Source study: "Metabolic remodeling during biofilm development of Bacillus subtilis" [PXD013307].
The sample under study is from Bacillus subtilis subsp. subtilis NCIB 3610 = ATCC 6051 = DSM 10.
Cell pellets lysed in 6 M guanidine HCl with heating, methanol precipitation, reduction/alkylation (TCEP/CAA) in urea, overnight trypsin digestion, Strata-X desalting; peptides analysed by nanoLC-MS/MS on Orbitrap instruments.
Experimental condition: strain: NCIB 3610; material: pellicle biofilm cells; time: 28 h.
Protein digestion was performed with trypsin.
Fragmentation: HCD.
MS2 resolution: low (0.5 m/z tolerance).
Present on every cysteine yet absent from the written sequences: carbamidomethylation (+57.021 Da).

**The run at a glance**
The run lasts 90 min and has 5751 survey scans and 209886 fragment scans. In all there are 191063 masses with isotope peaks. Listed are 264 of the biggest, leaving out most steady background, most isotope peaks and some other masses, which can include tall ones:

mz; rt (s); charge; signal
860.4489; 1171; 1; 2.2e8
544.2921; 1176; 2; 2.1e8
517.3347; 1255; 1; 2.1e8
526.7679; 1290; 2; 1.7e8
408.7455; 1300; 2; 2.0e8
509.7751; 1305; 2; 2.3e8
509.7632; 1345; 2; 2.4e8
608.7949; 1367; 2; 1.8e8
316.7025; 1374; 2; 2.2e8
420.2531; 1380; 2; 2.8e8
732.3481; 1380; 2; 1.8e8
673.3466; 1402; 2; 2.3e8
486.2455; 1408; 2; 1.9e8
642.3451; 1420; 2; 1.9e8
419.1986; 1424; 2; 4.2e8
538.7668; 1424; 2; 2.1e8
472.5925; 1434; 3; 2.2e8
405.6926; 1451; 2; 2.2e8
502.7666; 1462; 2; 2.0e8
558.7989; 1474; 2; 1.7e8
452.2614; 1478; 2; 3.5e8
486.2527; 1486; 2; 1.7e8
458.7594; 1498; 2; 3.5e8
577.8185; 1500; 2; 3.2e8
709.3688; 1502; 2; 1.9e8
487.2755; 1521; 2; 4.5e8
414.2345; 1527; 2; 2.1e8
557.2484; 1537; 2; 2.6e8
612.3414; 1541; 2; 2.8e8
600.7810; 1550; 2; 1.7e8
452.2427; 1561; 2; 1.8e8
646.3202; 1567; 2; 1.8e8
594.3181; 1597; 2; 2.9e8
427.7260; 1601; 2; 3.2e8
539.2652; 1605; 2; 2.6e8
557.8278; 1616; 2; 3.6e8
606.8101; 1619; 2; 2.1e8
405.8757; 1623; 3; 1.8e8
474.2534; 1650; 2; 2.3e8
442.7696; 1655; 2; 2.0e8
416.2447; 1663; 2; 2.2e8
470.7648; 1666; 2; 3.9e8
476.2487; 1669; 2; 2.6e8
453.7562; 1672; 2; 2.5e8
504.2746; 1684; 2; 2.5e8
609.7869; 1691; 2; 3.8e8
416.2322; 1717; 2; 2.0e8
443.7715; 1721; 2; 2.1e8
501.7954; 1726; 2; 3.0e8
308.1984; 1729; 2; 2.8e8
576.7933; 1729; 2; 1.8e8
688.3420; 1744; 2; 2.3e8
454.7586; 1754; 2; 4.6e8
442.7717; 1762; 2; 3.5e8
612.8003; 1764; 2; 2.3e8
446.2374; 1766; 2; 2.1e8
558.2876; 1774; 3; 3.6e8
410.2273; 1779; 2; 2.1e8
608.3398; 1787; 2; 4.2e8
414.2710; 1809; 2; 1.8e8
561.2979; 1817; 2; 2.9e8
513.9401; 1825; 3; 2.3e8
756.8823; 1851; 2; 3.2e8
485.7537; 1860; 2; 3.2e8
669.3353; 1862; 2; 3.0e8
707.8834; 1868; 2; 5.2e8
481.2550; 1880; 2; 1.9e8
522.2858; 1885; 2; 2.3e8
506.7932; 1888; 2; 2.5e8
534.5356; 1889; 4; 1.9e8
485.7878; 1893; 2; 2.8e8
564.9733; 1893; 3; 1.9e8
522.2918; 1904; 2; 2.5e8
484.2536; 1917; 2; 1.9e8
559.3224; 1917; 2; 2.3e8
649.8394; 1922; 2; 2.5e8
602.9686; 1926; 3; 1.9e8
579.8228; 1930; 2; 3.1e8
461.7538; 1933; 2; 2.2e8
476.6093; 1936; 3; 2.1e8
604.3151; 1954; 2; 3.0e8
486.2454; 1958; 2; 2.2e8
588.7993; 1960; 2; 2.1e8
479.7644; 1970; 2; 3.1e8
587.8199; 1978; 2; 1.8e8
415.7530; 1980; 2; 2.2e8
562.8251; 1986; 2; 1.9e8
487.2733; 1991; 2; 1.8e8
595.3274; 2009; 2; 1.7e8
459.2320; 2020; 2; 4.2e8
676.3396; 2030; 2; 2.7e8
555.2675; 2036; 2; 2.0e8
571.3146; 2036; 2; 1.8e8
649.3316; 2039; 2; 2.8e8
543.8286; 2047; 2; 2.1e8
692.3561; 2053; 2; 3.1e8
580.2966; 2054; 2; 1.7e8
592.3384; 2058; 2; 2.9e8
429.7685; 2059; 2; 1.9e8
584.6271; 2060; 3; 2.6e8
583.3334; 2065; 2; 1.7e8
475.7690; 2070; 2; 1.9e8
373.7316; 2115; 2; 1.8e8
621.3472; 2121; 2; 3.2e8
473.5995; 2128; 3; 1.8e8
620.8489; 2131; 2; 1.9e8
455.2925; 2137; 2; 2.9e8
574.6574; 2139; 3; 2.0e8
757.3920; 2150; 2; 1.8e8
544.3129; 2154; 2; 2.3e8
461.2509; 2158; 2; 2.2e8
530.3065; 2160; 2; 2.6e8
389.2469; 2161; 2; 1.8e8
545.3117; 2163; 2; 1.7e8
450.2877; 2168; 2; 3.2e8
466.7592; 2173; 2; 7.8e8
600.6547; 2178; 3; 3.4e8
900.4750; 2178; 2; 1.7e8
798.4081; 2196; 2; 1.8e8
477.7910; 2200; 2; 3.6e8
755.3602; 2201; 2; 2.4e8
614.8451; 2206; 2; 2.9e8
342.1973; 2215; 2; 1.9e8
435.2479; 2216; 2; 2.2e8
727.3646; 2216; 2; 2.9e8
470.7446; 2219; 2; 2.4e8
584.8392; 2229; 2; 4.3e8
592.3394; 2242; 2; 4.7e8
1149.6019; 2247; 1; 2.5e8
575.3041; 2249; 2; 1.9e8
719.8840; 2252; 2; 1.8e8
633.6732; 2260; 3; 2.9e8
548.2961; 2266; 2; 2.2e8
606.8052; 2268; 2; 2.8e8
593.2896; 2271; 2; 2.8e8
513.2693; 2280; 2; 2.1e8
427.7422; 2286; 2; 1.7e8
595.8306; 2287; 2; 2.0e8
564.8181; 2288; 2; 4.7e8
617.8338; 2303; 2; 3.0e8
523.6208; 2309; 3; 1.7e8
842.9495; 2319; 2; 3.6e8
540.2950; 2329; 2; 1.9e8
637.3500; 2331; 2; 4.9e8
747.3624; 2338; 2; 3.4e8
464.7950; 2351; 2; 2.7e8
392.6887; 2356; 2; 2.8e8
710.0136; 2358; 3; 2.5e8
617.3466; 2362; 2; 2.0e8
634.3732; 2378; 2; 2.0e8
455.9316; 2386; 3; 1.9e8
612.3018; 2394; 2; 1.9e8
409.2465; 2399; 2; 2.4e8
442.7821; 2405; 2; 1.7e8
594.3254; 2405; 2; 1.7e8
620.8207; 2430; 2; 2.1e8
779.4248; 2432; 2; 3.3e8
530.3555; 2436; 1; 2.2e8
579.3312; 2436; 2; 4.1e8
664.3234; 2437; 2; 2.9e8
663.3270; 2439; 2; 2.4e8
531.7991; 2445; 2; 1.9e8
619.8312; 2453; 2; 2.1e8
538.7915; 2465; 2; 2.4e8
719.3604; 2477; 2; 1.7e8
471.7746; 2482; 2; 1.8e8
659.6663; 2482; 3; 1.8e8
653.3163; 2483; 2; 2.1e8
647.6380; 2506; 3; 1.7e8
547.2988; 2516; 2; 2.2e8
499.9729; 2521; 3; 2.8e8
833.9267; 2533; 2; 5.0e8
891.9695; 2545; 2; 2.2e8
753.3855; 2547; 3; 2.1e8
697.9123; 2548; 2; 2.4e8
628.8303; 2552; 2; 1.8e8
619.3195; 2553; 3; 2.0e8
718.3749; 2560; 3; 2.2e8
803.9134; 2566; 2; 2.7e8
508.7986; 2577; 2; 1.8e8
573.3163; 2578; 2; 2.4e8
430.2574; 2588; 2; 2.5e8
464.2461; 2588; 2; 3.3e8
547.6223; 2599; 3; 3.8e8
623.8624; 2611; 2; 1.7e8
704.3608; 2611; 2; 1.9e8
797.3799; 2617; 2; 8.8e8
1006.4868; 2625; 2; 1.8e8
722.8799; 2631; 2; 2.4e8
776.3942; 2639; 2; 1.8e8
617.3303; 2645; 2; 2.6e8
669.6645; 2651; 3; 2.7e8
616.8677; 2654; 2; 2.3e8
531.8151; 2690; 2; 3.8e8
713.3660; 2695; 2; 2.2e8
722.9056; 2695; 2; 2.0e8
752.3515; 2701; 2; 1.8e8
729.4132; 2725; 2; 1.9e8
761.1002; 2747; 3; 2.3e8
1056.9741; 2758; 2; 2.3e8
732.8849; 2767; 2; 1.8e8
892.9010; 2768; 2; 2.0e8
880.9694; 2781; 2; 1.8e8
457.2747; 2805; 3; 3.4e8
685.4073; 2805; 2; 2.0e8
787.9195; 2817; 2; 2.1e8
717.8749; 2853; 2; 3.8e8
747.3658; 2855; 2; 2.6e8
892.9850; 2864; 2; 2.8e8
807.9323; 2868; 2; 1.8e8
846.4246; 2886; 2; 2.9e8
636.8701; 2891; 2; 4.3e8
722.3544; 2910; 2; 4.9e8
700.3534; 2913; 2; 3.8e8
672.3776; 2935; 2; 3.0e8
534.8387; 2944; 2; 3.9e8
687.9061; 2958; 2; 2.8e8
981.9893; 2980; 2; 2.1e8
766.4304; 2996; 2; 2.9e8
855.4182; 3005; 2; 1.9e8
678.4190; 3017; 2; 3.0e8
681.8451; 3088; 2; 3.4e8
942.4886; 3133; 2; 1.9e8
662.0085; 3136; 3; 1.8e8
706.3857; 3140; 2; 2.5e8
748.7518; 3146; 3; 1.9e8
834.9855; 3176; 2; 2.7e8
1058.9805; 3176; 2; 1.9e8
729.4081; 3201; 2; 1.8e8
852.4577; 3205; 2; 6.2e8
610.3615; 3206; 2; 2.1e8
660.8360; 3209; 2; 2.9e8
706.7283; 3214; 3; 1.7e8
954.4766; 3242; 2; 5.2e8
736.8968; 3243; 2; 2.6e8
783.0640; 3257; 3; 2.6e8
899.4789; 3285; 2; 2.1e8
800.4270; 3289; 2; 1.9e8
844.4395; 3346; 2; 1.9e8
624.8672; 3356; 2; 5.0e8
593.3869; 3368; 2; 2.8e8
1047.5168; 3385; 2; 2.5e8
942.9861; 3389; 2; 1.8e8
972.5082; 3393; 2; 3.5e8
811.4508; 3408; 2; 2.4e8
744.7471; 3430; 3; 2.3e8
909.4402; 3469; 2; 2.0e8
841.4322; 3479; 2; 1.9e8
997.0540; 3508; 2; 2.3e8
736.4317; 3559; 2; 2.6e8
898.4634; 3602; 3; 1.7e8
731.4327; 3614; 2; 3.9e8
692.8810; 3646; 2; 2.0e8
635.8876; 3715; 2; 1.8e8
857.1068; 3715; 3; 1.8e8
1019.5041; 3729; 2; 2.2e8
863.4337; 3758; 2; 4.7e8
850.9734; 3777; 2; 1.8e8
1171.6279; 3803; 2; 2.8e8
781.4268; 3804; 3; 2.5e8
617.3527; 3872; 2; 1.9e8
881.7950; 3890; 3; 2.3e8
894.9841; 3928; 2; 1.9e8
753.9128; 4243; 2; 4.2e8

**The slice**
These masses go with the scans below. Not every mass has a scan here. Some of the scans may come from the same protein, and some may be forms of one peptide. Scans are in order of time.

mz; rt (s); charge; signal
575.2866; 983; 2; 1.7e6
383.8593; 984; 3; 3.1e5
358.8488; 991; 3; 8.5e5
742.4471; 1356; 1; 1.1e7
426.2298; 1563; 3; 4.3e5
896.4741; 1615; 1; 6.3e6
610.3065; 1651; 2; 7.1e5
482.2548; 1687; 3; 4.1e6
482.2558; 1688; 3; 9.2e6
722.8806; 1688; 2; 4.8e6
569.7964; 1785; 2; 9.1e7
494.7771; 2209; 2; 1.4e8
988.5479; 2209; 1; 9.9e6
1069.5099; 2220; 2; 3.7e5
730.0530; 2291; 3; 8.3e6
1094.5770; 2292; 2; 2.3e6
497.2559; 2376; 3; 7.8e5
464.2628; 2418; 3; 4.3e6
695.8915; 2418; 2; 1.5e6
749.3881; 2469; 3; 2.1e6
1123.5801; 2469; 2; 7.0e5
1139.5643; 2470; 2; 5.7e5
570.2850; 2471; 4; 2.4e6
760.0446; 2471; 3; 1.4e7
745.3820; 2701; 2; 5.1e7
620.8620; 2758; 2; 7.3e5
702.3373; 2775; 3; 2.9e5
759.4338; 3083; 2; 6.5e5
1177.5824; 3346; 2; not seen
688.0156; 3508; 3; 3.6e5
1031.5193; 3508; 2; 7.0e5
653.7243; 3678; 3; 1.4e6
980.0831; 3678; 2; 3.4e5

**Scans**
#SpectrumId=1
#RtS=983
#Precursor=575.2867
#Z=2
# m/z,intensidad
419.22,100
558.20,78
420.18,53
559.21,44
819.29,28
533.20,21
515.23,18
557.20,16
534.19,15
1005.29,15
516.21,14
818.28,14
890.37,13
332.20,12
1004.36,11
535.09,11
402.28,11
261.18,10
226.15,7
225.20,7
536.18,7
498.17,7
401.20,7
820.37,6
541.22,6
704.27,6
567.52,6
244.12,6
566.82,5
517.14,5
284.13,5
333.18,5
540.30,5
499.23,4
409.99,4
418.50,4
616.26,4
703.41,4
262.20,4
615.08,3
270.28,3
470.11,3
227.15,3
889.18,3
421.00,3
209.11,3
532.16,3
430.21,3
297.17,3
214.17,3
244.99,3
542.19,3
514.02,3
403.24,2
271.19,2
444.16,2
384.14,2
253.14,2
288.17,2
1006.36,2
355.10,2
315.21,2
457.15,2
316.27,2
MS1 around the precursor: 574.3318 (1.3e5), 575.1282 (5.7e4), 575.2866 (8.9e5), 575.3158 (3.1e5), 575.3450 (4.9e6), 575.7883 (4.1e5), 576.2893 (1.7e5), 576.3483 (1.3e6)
Peptide: GRGYTPADANK (prob. 0.90)
Protein: DNA-directed RNA polymerase subunit alpha (rpoA, P20429)
Fragment annotation: 214.17 b2 | 244.12 y2-NH3 | 253.14 b3-H2O | 261.18 y2 | 315.21 y3-NH3 | 332.20 y3 | 430.21 y4-NH3 | 703.41 b7 | 818.28 b8

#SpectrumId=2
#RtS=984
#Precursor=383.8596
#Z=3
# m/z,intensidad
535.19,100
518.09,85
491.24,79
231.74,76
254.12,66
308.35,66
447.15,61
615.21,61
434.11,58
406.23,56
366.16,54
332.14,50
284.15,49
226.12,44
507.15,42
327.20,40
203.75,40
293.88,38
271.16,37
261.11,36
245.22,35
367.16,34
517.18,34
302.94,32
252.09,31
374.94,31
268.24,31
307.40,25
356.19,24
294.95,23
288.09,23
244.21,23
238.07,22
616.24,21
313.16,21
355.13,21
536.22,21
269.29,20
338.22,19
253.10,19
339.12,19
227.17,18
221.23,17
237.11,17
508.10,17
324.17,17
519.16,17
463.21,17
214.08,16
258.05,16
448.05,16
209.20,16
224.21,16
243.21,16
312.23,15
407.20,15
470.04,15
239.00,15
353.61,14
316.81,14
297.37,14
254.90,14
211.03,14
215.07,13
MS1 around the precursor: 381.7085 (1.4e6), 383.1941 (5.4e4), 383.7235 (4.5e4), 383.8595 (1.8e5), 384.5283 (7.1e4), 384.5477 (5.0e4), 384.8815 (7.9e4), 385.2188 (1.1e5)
The same neutral mass as scan 1, in a different charge state and at about the same time. The peaks in common include scan 1's b2, y2 and y3.
Peptide: GRGYTPADANK (prob. 0.99)
Protein: DNA-directed RNA polymerase subunit alpha (rpoA, P20429)
Fragment annotation: 214.08 b2 | 261.11 y2 | 268.24 b5 2+ | 271.16 b3 | 308.35 y6 2+ | 316.81 b6 2+ | 332.14 y3 | 434.11 b4 | 447.15 y4 | 448.05 y4 13C | 535.19 b5 | 536.22 b5 13C | 615.21 y6 | 616.24 y6 13C

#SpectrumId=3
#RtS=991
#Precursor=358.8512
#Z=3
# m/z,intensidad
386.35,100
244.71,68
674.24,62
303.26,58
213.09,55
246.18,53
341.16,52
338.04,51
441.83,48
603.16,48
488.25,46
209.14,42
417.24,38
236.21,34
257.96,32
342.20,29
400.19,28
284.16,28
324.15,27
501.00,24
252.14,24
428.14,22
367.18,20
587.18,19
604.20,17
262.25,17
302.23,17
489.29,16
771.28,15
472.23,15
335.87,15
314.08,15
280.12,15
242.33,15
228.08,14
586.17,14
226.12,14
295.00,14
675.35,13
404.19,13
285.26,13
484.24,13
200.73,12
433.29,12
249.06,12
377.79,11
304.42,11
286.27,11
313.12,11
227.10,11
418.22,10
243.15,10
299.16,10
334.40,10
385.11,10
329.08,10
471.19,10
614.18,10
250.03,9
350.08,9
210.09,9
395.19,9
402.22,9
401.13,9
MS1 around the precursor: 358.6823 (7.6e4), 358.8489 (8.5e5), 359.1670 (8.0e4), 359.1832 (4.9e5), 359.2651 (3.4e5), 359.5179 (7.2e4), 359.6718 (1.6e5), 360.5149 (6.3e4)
Peptide: GYT(-h2o)PADANKR (prob. 0.90)
Protein: DNA-directed RNA polymerase subunit alpha (rpoA, P20429)
Fragment annotation: 209.14 y3 2+ | 244.71 y4 2+ | 257.96 y7 3+ | 302.23 y5 2+ | 303.26 y2 | 338.04 y6 2+ | 386.35 y7 2+ | 400.19 y3-NH3 | 417.24 y3 | 418.22 y3 13C | 441.83 b9-H2O 2+ | 471.19 y4-NH3 | 472.23 b5 | 488.25 y4 | 489.29 y4 13C | 587.18 b6 | 603.16 y5 | 604.20 y5 13C | 674.24 y6 | 675.35 y6 13C | 771.28 y7

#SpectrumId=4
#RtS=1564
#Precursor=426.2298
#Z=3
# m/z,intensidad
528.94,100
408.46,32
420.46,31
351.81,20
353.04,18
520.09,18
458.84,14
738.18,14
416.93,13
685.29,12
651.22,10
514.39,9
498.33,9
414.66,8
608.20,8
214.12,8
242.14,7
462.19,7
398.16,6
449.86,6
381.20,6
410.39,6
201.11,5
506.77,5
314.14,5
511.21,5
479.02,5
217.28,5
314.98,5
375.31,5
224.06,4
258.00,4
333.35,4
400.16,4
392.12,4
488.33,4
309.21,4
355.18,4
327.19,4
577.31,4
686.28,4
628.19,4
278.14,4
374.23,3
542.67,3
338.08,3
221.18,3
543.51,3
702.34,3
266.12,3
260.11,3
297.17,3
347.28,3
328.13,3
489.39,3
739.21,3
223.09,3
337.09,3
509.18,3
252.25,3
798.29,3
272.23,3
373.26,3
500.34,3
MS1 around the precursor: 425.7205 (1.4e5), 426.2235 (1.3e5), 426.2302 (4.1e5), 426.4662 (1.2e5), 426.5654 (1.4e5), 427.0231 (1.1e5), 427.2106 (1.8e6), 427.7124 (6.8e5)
Peptide: GYGT(-h2o)TLGNSLRR (prob. 0.55); alternatively GYGTT(-h2o)LGNSLRR (prob. 0.35)
Protein: DNA-directed RNA polymerase subunit alpha (rpoA, P20429)
Fragment annotation (best match): 221.18 b2 | 278.14 b3 | 351.81 y6 2+ | 408.46 y7 2+ | 420.46 p-H2O 3+ | 458.84 y8 2+ | 462.19 b5 | 514.39 y4-NH3 | 528.94 y10 2+ | 685.29 y6-NH3 | 686.28 y6-NH3 13C | 702.34 y6

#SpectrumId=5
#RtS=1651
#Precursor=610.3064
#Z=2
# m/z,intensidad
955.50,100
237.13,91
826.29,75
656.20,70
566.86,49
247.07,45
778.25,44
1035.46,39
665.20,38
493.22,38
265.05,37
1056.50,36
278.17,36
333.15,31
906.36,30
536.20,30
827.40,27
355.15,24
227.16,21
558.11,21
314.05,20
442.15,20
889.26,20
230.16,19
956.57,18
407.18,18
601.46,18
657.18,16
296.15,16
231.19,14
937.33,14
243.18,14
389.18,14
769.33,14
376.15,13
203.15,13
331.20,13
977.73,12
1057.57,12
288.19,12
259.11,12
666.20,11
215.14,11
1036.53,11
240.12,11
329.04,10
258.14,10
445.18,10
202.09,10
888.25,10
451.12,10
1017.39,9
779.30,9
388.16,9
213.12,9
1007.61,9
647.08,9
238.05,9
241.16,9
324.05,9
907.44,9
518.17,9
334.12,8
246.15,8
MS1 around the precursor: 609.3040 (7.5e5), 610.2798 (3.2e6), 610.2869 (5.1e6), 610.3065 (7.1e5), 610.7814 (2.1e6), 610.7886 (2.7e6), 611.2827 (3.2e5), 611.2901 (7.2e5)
Peptide: not identified

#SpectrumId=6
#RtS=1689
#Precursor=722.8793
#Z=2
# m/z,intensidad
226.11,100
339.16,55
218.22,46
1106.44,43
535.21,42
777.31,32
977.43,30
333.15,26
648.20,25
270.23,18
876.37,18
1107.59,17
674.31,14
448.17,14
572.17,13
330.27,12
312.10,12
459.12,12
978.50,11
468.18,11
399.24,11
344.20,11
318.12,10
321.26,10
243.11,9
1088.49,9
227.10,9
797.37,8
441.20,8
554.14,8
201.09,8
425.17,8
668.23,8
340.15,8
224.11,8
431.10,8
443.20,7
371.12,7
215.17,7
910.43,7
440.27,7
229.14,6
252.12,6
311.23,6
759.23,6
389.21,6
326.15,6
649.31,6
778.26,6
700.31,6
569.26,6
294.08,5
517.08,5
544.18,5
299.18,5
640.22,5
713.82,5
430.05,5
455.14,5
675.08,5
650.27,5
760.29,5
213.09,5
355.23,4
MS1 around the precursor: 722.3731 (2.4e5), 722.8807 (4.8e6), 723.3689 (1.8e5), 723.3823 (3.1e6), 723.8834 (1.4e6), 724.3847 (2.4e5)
Peptide: PKIETVEISDDAK (prob. 0.99)
Protein: DNA-directed RNA polymerase subunit alpha (rpoA, P20429)
Fragment annotation: 201.09 y2-NH3 | 218.22 y2 | 226.11 b2 | 311.23 a3 | 321.26 b3-H2O | 333.15 y3 | 339.16 b3 | 389.21 y7 2+ | 399.24 b7 2+ | 431.10 y4-NH3 | 440.27 a4 | 448.17 y4 | 468.18 b4 | 535.21 y5 | 569.26 b5 | 648.20 y6 | 649.31 y6 13C | 668.23 b6 | 674.31 y12 2+ | 713.82 p-H2O 2+ | 759.23 y7-H2O | 777.31 y7 | 778.26 y7 13C | 797.37 b7 | 876.37 y8 | 910.43 b8 | 977.43 y9 | 978.50 y9 13C | 1088.49 y10-H2O | 1106.44 y10 | 1107.59 y10 13C

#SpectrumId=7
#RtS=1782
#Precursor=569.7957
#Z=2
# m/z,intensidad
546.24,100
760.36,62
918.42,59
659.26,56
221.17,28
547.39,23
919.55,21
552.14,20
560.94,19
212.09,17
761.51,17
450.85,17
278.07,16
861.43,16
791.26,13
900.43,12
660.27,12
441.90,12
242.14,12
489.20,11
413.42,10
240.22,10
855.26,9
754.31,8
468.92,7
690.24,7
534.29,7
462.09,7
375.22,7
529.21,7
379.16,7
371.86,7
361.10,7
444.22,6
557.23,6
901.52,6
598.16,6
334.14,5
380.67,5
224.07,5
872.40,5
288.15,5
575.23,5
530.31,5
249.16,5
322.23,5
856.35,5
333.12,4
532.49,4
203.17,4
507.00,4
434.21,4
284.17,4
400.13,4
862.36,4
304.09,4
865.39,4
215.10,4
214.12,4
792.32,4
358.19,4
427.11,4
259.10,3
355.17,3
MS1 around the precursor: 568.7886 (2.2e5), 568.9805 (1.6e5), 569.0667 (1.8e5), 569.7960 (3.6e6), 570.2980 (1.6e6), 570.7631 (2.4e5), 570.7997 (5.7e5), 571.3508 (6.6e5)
Peptide: GYGTTLGNSLR (prob. 0.99)
Protein: DNA-directed RNA polymerase subunit alpha (rpoA, P20429)
Fragment annotation: 203.17 b2-H2O | 221.17 b2 | 278.07 b3 | 288.15 y2 | 358.19 y3-NH3 | 361.10 b4-H2O | 375.22 y3 | 379.16 b4 | 380.67 y7 2+ | 450.85 y9-H2O 2+ | 462.09 b5-H2O | 489.20 y4 | 529.21 y5-NH3 | 546.24 y5 | 547.39 y5 13C | 560.94 p-H2O 2+ | 575.23 b6-H2O | 659.26 y6 | 660.27 y6 13C | 760.36 y7 | 761.51 y7 13C | 861.43 y8 | 862.36 y8 13C | 900.43 y9-H2O | 901.52 y9-H2O 13C | 918.42 y9 | 919.55 y9 13C

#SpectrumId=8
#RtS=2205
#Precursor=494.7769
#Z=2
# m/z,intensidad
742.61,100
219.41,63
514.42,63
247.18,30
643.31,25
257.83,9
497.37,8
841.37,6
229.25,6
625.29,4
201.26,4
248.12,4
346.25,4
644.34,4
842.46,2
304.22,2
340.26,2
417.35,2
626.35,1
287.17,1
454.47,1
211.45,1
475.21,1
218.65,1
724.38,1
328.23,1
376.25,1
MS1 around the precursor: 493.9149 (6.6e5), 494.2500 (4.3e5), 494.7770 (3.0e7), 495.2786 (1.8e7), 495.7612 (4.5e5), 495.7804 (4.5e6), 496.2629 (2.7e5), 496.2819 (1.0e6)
Peptide: FVVEPLER (prob. 0.99)
Protein: DNA-directed RNA polymerase subunit alpha (rpoA, P20429)
Fragment annotation: 219.41 a2 | 229.25 b2-H2O | 247.18 b2 | 257.83 y4 2+ | 304.22 y2 | 346.25 b3 | 497.37 y4-NH3 | 514.42 y4 | 625.29 y5-H2O | 643.31 y5 | 644.34 y5 13C | 742.61 y6 | 841.37 y7 | 842.46 y7 13C

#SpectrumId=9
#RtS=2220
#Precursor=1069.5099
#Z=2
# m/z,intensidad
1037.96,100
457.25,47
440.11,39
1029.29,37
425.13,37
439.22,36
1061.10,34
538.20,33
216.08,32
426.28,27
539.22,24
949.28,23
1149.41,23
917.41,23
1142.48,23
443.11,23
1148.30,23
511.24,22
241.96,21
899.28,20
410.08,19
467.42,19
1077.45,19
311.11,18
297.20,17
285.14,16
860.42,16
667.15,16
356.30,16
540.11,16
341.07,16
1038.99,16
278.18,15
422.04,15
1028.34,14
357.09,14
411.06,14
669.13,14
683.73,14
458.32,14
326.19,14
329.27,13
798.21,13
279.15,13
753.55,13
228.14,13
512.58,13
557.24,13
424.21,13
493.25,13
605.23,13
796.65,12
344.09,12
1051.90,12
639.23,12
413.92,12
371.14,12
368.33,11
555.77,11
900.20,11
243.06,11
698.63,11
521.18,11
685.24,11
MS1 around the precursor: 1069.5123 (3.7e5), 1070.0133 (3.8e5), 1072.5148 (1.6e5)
Peptide: AGINTVQELANKTEEDM(ox)MK (prob. 0.85); alternatively AGINTVQELANKTEEDMM(ox)K (prob. 0.15)
Protein: DNA-directed RNA polymerase subunit alpha (rpoA, P20429)
Fragment annotation (best match): 241.96 b3 | 278.18 y2 | 356.30 b4 | 425.13 y3 | 439.22 b5-H2O | 440.11 b5-NH3 | 457.25 b5 | 458.32 b5 13C | 538.20 b6-H2O | 667.15 b7-NH3 | 669.13 y5 | 798.21 y6 | 899.28 y7 | 900.20 y7 13C

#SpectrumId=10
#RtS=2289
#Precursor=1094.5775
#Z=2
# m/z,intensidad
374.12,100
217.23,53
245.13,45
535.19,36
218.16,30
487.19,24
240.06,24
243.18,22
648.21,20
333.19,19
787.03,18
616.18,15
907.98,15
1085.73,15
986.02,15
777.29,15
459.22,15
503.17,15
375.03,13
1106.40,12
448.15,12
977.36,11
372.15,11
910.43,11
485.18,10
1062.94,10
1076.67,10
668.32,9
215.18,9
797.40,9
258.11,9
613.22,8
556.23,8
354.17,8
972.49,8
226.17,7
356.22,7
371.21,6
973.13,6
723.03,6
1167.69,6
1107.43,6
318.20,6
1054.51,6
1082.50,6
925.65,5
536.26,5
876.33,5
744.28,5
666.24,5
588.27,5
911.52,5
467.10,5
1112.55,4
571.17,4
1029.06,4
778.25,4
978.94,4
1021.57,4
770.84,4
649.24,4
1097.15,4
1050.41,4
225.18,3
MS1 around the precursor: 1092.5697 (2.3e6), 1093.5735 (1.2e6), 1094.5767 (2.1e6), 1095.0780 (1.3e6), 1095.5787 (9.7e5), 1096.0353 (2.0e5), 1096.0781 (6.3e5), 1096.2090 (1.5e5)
Against scan 6, the neutral mass is about 743.40 Da heavier. The peaks in common include that scan's y3, y4, y5, y6, y7, y8, y9 and y10. Shifted by that mass: scan 6's b3 to 1082.50 (b9 here).
Peptide: MIEIEKPKIETVEISDDAK (prob. 0.99)
Protein: DNA-directed RNA polymerase subunit alpha (rpoA, P20429)
Fragment annotation: 217.23 a2 | 245.13 b2 | 333.19 y3 | 356.22 b3-H2O | 374.12 b3 | 375.03 b3 13C | 448.15 y4 | 459.22 a4 | 487.19 b4 | 535.19 y5 | 536.26 y5 13C | 588.27 a5 | 616.18 b5 | 648.21 y6 | 649.24 y6 13C | 723.03 y13 2+ | 744.28 b6 | 777.29 y7 | 778.25 y7 13C | 787.03 y14 2+ | 876.33 y8 | 907.98 y16 2+ | 972.49 y17 2+ | 977.36 y9 | 986.02 b17 2+ | 1029.06 y18 2+ | 1054.51 a9 | 1082.50 b9 | 1085.73 p-H2O 2+ | 1106.40 y10 | 1107.43 y10 13C

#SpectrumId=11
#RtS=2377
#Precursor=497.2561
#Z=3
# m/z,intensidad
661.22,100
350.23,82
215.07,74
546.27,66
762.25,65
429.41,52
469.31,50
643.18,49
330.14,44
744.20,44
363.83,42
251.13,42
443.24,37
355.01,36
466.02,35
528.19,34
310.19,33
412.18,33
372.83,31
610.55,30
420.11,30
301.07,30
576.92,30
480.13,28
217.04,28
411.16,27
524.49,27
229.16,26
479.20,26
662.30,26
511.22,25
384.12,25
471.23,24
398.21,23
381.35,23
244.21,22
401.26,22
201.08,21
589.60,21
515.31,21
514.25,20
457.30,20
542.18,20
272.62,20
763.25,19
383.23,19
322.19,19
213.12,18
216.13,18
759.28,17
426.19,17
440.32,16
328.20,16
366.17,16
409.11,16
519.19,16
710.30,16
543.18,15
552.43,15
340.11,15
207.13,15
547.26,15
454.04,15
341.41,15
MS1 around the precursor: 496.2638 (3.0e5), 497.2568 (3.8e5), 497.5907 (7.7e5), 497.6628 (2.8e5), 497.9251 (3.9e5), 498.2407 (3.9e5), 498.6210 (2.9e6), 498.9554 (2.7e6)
Peptide: LTLDVWTDGSTGPK (prob. 0.99)
Protein: DNA-directed RNA polymerase subunit alpha (rpoA, P20429)
Fragment annotation: 215.07 b2 | 244.21 y2 | 301.07 y3 | 310.19 b3-H2O | 328.20 b3 | 384.12 y4-H2O | 443.24 b4 | 471.23 y5-H2O | 514.25 a5 | 542.18 b5 | 546.27 y6 | 547.26 y6 13C | 661.22 y7 | 662.30 y7 13C | 710.30 b6-H2O | 762.25 y8 | 763.25 y8 13C

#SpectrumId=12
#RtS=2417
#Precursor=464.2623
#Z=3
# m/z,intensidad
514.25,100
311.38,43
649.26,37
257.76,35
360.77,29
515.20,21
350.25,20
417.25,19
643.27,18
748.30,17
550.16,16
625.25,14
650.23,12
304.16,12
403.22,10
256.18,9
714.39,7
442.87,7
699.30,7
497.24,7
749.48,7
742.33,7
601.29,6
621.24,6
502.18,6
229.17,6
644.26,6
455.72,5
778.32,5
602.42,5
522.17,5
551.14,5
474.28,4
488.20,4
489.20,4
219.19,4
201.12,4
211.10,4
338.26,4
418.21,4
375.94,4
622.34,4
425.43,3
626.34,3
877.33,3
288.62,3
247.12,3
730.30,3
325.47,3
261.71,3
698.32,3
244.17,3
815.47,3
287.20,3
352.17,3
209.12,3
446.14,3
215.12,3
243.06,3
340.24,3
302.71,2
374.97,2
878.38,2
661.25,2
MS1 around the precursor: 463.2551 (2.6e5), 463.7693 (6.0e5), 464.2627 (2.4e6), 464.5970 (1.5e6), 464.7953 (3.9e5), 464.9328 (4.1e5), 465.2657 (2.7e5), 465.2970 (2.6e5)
Compared with scan 8, the neutral mass is about 402.23 Da heavier. The peaks in common include that scan's y2, y4, y4 2+, y5 and y6. Shifted by that mass: scan 8's b2 to 649.26 (b5 here), b3 to 748.30 (b6 here).
Peptide: FGK(but)FVVEPLER (prob. 0.85)
Protein: DNA-directed RNA polymerase subunit alpha (rpoA, P20429)
Fragment annotation: 257.76 y4 2+ | 304.16 y2 | 403.22 b3 | 417.25 y3 | 418.21 y3 13C | 514.25 y4 | 515.20 y4 13C | 550.16 b4 | 551.14 b4 13C | 625.25 y5-H2O | 626.34 y5-H2O 13C | 643.27 y5 | 644.26 y5 13C | 649.26 b5 | 650.23 b5 13C | 742.33 y6 | 748.30 b6 | 749.48 b6 13C | 877.33 b7 | 878.38 b7 13C

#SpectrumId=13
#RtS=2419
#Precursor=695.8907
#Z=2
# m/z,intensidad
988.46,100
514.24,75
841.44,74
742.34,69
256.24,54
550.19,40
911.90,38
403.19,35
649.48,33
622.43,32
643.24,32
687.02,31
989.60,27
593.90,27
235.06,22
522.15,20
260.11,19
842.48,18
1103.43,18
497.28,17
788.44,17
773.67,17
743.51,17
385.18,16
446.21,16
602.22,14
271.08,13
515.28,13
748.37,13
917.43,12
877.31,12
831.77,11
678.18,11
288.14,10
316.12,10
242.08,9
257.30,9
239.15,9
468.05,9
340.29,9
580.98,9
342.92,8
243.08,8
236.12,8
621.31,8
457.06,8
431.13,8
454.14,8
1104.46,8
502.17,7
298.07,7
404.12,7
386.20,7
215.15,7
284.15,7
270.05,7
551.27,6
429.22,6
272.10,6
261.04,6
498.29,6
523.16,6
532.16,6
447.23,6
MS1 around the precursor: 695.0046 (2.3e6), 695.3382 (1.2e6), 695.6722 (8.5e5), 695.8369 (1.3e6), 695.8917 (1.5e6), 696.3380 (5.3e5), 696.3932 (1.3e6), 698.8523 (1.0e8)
The same neutral mass as scan 12, in a different charge state and at about the same time. Recurring here: scan 12's b3, b4, b6, b7, y4, y5 and y6.
Peptide: FGK(but)FVVEPLER (prob. 0.90)
Protein: DNA-directed RNA polymerase subunit alpha (rpoA, P20429)
Fragment annotation: 385.18 b3-H2O | 403.19 b3 | 404.12 b3 13C | 497.28 y4-NH3 | 498.29 y4-NH3 13C | 514.24 y4 | 515.28 y4 13C | 532.16 b4-H2O | 550.19 b4 | 551.27 b4 13C | 593.90 y9 2+ | 621.31 a5 | 622.43 y10 2+ | 643.24 y5 | 687.02 p-H2O 2+ | 742.34 y6 | 743.51 y6 13C | 748.37 b6 | 841.44 y7 | 842.48 y7 13C | 877.31 b7 | 988.46 y8 | 989.60 y8 13C

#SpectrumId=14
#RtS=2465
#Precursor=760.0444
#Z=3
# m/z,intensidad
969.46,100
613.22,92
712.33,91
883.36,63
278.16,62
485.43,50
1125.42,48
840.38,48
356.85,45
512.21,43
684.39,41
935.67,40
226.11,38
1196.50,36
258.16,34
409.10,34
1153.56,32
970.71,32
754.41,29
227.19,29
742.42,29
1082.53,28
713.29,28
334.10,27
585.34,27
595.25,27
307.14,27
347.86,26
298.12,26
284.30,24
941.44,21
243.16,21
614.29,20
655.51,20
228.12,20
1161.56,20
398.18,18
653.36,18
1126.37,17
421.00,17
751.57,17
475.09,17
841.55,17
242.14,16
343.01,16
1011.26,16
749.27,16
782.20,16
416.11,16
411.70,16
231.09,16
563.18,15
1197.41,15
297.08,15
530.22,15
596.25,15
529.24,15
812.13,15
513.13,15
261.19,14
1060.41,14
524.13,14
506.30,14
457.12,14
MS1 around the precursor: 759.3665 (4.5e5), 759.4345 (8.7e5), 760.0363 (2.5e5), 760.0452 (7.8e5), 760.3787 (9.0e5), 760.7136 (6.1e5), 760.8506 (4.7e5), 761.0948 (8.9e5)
Peptide: RAGINTVQELANKTEEDMMK (prob. 0.99)
Protein: DNA-directed RNA polymerase subunit alpha (rpoA, P20429)
Fragment annotation: 278.16 y2 | 307.14 b6 2+ | 356.85 b7 2+ | 398.18 b4 | 409.10 y3 | 485.43 b9 2+ | 506.30 y8 2+ | 512.21 b5 | 513.13 b5 13C | 524.13 y4 | 563.18 y9 2+ | 595.25 b6-H2O | 613.22 b6 | 614.29 b6 13C | 655.51 y11 2+ | 684.39 y18 3+ or a7 | 712.33 b7 | 713.29 b7 13C | 782.20 y6 | 840.38 b8 | 841.55 b8 13C | 883.36 y7 | 935.67 b17 2+ | 969.46 b9 | 1011.26 y8 | 1082.53 b10 | 1125.42 y9 | 1126.37 y9 13C | 1153.56 b11 | 1196.50 y10 | 1197.41 y10 13C

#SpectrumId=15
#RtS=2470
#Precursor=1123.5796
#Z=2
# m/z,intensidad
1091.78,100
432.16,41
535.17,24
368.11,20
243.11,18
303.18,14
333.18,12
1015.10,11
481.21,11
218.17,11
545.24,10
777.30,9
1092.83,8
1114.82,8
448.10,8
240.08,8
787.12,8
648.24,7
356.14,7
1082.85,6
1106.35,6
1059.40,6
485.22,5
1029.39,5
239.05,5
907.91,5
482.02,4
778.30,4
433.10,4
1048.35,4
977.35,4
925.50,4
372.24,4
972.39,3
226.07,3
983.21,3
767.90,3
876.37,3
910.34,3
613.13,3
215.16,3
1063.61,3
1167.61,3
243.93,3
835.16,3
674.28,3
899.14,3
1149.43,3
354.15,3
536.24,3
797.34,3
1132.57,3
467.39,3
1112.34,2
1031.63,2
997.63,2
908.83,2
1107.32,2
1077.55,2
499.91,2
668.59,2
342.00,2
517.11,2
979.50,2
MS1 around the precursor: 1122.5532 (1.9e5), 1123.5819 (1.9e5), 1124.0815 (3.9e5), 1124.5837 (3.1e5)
Relative to scan 10, this peptide measures about 58.00 Da heavier. The peaks in common include scan 10's y3, y4, y5, y6, y7, y8, y9 and y16 2+. Shifted by that mass, divided by the ion's charge: scan 10's b2 to 303.18, b3 to 432.16, b4 to 545.24, b5 to 674.28, b17 2+ to 1015.10.
Peptide: (ac)-M(ox)IEIEKPKIETVEISDDAK (prob. 0.99)
Protein: DNA-directed RNA polymerase subunit alpha (rpoA, P20429)
Fragment annotation: 218.17 y2 | 303.18 b2 | 333.18 y3 | 432.16 b3 | 433.10 b3 13C | 448.10 y4 | 535.17 y5 | 536.24 y5 13C | 545.24 b4 | 648.24 y6 | 674.28 b5 | 777.30 y7 | 778.30 y7 13C | 876.37 y8 | 907.91 y16 2+ | 977.35 y9 | 1015.10 b17 2+ | 1114.82 p-H2O 2+

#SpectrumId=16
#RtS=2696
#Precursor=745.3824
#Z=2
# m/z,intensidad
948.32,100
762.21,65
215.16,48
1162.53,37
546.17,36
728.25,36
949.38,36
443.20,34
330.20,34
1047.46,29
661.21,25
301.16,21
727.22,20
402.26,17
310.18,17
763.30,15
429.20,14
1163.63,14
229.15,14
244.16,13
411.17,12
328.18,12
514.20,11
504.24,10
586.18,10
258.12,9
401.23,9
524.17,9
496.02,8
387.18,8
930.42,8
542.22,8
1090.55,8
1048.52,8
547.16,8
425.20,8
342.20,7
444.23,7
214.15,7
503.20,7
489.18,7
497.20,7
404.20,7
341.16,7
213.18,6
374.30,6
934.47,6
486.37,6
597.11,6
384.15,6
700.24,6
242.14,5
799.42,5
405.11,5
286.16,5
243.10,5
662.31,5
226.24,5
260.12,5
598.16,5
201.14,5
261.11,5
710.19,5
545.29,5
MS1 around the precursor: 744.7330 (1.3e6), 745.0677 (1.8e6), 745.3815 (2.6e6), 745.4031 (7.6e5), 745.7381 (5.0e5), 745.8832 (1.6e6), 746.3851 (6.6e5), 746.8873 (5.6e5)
The same neutral mass as scan 11, at another charge, but 5 min later. Shared peaks include that scan's b3, b4, b5, y2, y3, y6, y7 and y8.
Peptide: LTLDVWTDGSTGPK (prob. 0.99)
Protein: DNA-directed RNA polymerase subunit alpha (rpoA, P20429)
Fragment annotation: 215.16 b2 | 226.24 y2-H2O | 244.16 y2 | 301.16 y3 | 310.18 b3-H2O | 328.18 b3 | 384.15 y4-H2O | 402.26 y4 | 425.20 b4-H2O | 443.20 b4 | 444.23 b4 13C | 489.18 y5 | 514.20 a5 | 524.17 b5-H2O or y10 2+ | 542.22 b5 | 546.17 y6 | 547.16 y6 13C | 661.21 y7 | 662.31 y7 13C | 700.24 a6 | 728.25 b6 | 762.21 y8 | 763.30 y8 13C | 930.42 y9-H2O | 948.32 y9 | 949.38 y9 13C | 1047.46 y10 | 1048.52 y10 13C | 1162.53 y11 | 1163.63 y11 13C

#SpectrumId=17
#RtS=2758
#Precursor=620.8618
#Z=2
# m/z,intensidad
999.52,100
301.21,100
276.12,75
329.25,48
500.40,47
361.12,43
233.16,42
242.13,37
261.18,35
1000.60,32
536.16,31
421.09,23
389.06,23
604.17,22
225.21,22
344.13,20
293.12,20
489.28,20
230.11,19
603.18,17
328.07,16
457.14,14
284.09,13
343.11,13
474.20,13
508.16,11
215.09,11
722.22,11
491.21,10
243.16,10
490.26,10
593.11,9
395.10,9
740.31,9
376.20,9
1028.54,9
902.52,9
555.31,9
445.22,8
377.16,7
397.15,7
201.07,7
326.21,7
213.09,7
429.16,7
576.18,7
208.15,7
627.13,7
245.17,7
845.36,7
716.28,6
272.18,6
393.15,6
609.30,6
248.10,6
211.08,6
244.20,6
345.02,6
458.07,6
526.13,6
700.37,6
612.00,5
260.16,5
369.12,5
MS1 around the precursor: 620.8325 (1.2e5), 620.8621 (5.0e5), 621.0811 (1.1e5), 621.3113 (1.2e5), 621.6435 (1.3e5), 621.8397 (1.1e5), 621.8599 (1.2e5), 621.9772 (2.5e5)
Peptide: IQPGELETILK (prob. 0.95)
Protein: Uncharacterized protein FadG (fadG, O34320)
Fragment annotation: 225.21 b2-NH3 | 242.13 b2 | 260.16 y2 | 457.14 y4-NH3 | 458.07 y4-NH3 13C | 474.20 y4 | 500.40 y9 2+ | 508.16 b5-NH3 | 603.18 y5 | 612.00 p-H2O 2+ | 716.28 y6 | 845.36 y7 | 902.52 y8 | 999.52 y9 | 1000.60 y9 13C

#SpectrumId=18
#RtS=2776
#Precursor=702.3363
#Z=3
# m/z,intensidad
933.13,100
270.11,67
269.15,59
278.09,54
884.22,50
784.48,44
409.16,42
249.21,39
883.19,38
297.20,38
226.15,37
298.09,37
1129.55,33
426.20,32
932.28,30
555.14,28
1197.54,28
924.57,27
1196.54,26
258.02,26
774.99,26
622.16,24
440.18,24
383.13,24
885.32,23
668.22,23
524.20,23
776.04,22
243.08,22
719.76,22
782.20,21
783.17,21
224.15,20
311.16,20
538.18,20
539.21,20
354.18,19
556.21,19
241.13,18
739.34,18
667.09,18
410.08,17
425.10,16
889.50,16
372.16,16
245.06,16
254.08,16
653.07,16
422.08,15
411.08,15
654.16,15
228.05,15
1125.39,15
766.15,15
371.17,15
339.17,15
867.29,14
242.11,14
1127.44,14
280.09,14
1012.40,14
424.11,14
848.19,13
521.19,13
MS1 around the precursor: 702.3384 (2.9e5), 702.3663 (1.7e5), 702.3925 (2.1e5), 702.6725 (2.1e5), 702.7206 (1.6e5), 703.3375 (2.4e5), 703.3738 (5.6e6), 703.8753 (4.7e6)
Against scan 14, this peptide measures about 173.12 Da lighter. Recurring here: that scan's y2, y3, y4, y6, y7, y9 and y10. Shifted by that mass, divided by the ion's charge: scan 14's b5 to 339.17 (b4 here), b6 to 440.18 (b5 here), b7 2+ to 270.11 (b6 2+ here).
Peptide: AGIN(-nh3)TVQELANKTEEDMMK (prob. 0.70)
Protein: DNA-directed RNA polymerase subunit alpha (rpoA, P20429), if the peptide is right
Fragment annotation: 224.15 b3-H2O | 270.11 b6 2+ | 278.09 y2 | 311.16 a4 | 339.17 b4 | 409.16 y3 | 440.18 b5 | 524.20 y4 | 719.76 y12 2+ | 774.99 y13-H2O 2+ | 782.20 y6 | 883.19 y7 | 884.22 y15 2+ | 932.28 y16 2+ | 1125.39 y9 | 1196.54 y10

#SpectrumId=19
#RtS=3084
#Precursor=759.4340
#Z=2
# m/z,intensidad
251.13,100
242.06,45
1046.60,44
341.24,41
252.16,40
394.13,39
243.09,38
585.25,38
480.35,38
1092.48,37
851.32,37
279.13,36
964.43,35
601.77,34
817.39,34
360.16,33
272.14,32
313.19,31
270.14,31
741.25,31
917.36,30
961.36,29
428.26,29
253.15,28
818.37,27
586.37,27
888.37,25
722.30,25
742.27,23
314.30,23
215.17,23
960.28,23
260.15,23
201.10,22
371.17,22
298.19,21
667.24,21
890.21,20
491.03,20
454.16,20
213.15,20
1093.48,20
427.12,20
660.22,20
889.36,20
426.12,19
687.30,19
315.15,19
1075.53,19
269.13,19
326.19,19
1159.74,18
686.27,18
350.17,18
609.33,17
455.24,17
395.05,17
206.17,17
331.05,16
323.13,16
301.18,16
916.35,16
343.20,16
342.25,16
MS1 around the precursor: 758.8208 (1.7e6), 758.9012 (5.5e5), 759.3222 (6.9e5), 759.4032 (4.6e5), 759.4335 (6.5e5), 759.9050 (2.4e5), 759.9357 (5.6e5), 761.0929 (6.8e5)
Peptide: LALQQLELEGYIK (prob. 0.99)
Protein: HTH-type transcriptional repressor GamR (gamR, O31459)
Fragment annotation: 242.06 y2-H2O | 260.15 y2 | 270.14 a3 | 298.19 b3 | 426.12 b4 | 480.35 y4 | 609.33 y5 | 667.24 b6 | 722.30 y6 | 851.32 y7 | 964.43 y8 | 1075.53 y9-NH3 | 1092.48 y9 | 1093.48 y9 13C

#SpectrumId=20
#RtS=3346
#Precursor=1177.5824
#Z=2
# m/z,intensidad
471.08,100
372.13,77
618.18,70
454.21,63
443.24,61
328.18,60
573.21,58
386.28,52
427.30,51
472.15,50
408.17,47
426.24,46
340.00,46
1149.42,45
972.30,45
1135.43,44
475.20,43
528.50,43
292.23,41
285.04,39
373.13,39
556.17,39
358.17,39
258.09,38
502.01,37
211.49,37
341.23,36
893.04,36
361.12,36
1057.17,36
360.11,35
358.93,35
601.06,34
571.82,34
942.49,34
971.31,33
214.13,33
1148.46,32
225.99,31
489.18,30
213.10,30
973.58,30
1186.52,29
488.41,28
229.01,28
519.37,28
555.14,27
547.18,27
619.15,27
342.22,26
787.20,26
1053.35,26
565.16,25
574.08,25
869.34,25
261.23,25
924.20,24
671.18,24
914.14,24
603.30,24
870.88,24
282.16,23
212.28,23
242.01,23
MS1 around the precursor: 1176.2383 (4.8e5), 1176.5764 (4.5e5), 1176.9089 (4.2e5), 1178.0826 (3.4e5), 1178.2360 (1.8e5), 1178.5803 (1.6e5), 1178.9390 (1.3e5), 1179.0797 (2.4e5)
Peptide: SGLNVFPIYQTYGGATNYFNK (prob. 0.90)
Protein: Uncharacterized protein FadG (fadG, O34320)
Fragment annotation: 258.09 b3 | 261.23 y2 | 372.13 b4 | 408.17 y3 | 443.24 a5 | 454.21 b5-NH3 | 471.08 b5 | 618.18 b6 | 619.15 b6 13C | 869.34 y15 2+ | 942.49 y16 2+ | 971.31 y9 | 973.58 b9-H2O

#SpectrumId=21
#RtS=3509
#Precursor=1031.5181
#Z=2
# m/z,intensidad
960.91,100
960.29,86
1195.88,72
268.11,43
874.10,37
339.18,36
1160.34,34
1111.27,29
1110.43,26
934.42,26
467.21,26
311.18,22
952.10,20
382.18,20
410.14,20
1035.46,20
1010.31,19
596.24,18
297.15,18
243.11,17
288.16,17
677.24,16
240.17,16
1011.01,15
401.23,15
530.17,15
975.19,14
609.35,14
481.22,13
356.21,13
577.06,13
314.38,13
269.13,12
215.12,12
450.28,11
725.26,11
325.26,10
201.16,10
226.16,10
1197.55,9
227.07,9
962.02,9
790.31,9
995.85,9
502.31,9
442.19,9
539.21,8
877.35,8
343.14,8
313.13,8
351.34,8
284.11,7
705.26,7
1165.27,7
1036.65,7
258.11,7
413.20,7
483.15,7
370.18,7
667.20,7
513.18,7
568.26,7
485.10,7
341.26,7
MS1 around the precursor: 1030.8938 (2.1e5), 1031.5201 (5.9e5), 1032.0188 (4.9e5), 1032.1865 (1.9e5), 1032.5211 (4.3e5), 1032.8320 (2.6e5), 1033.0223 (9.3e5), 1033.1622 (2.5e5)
Peptide: AAPGLAQEECTGSLFELLR (prob. 0.99)
Protein: HTH-type transcriptional repressor GamR (gamR, O31459)
Fragment annotation: 240.17 b3 | 288.16 y2 | 297.15 b4 | 382.18 a5 | 401.23 y3 | 410.14 b5 | 481.22 b6 | 513.18 y4-NH3 | 530.17 y4 | 609.35 b7 | 677.24 y5 | 790.31 y6 | 877.35 y7 | 934.42 y8 | 960.91 y17 2+ | 1010.31 b10-NH3 | 1035.46 y9 | 1036.65 y9 13C | 1110.43 b11-H2O | 1195.88 y10

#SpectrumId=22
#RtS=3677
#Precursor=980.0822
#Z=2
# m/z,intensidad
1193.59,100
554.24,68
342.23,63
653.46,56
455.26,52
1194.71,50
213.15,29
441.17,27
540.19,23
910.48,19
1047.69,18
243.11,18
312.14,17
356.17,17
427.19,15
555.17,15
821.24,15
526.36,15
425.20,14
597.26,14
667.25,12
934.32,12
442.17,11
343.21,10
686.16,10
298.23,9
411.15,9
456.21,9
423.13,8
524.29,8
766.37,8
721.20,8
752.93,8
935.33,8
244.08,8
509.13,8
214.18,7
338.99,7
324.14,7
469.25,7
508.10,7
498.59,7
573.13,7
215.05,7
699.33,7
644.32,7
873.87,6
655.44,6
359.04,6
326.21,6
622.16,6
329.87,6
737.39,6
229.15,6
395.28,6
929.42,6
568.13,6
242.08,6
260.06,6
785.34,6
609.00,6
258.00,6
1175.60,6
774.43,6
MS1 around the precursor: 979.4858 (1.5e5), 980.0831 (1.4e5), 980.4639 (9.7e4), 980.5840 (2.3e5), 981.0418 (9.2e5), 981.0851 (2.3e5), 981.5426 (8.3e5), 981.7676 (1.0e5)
Peptide: VLELVVIPADHSIAELLK (prob. 0.99)
Protein: HTH-type transcriptional repressor GamR (gamR, O31459)
Fragment annotation: 213.15 b2 | 242.08 y2-H2O | 243.11 y2-NH3 | 260.06 y2 | 324.14 b3-H2O | 342.23 b3 | 356.17 y3-NH3 | 427.19 a4 | 455.26 b4 | 456.21 b4 13C | 526.36 a5 | 554.24 b5 | 555.17 b5 13C | 573.13 y5 | 597.26 y11 2+ | 653.46 b6 | 686.16 y6 | 752.93 y14 2+ | 766.37 b7 | 873.87 y16 2+ | 910.48 y8 | 934.32 b9 | 935.33 b9 13C | 1175.60 y11-H2O | 1193.59 y11 | 1194.71 y11 13C

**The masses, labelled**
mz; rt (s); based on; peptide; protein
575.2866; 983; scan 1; GRGYTPADANK; rpoA
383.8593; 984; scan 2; GRGYTPADANK; rpoA
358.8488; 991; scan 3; GYT(-h2o)PADANKR; rpoA
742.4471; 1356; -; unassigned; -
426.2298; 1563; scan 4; GYGT(-h2o)TLGNSLRR (site uncertain); rpoA
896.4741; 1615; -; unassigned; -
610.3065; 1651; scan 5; unassigned; -
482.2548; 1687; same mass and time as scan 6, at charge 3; PKIETVEISDDAK; rpoA
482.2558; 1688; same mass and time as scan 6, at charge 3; PKIETVEISDDAK; rpoA
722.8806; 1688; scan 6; PKIETVEISDDAK; rpoA
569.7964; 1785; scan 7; GYGTTLGNSLR; rpoA
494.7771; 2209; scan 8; FVVEPLER; rpoA
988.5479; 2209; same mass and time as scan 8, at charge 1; FVVEPLER; rpoA
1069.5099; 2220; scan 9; AGINTVQELANKTEEDM(ox)MK (site uncertain); rpoA
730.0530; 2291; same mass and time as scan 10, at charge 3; MIEIEKPKIETVEISDDAK; rpoA
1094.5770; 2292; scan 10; MIEIEKPKIETVEISDDAK; rpoA
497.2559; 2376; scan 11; LTLDVWTDGSTGPK; rpoA
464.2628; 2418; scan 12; FGK(but)FVVEPLER; rpoA
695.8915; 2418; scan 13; FGK(but)FVVEPLER; rpoA
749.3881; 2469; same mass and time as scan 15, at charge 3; (ac)-M(ox)IEIEKPKIETVEISDDAK; rpoA
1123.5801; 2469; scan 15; (ac)-M(ox)IEIEKPKIETVEISDDAK; rpoA
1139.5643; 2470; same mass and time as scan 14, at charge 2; RAGINTVQELANKTEEDMMK; rpoA
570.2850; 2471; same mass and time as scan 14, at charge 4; RAGINTVQELANKTEEDMMK; rpoA
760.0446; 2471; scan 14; RAGINTVQELANKTEEDMMK; rpoA
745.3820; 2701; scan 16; LTLDVWTDGSTGPK; rpoA
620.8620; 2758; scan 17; IQPGELETILK; fadG
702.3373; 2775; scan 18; AGIN(-nh3)TVQELANKTEEDMMK (uncertain); rpoA, if the peptide is right
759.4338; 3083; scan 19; LALQQLELEGYIK; gamR
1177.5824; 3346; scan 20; SGLNVFPIYQTYGGATNYFNK; fadG
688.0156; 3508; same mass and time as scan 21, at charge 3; AAPGLAQEECTGSLFELLR; gamR
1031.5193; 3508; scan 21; AAPGLAQEECTGSLFELLR; gamR
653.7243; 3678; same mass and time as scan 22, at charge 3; VLELVVIPADHSIAELLK; gamR
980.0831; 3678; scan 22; VLELVVIPADHSIAELLK; gamR

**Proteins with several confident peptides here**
- Scans 1, 2, 3, 4, 6, 7, 8, 9, 10, 11, 12, 13, 14, 15 and 16: 11 peptides of DNA-directed RNA polymerase subunit alpha (rpoA, P20429). These scans cover residues 1-42, 145-156, 194-207 and 268-287 of its 314 residues. Scan 18 may belong here too.
- Scans 17 and 20: 2 peptides of Uncharacterized protein FadG (fadG, O34320). These scans cover residues 329-360 of its 576 residues.
- Scans 19, 21 and 22: 3 peptides of HTH-type transcriptional repressor GamR (gamR, O31459). These scans cover residues 46-58, 96-113 and 145-163 of its 235 residues.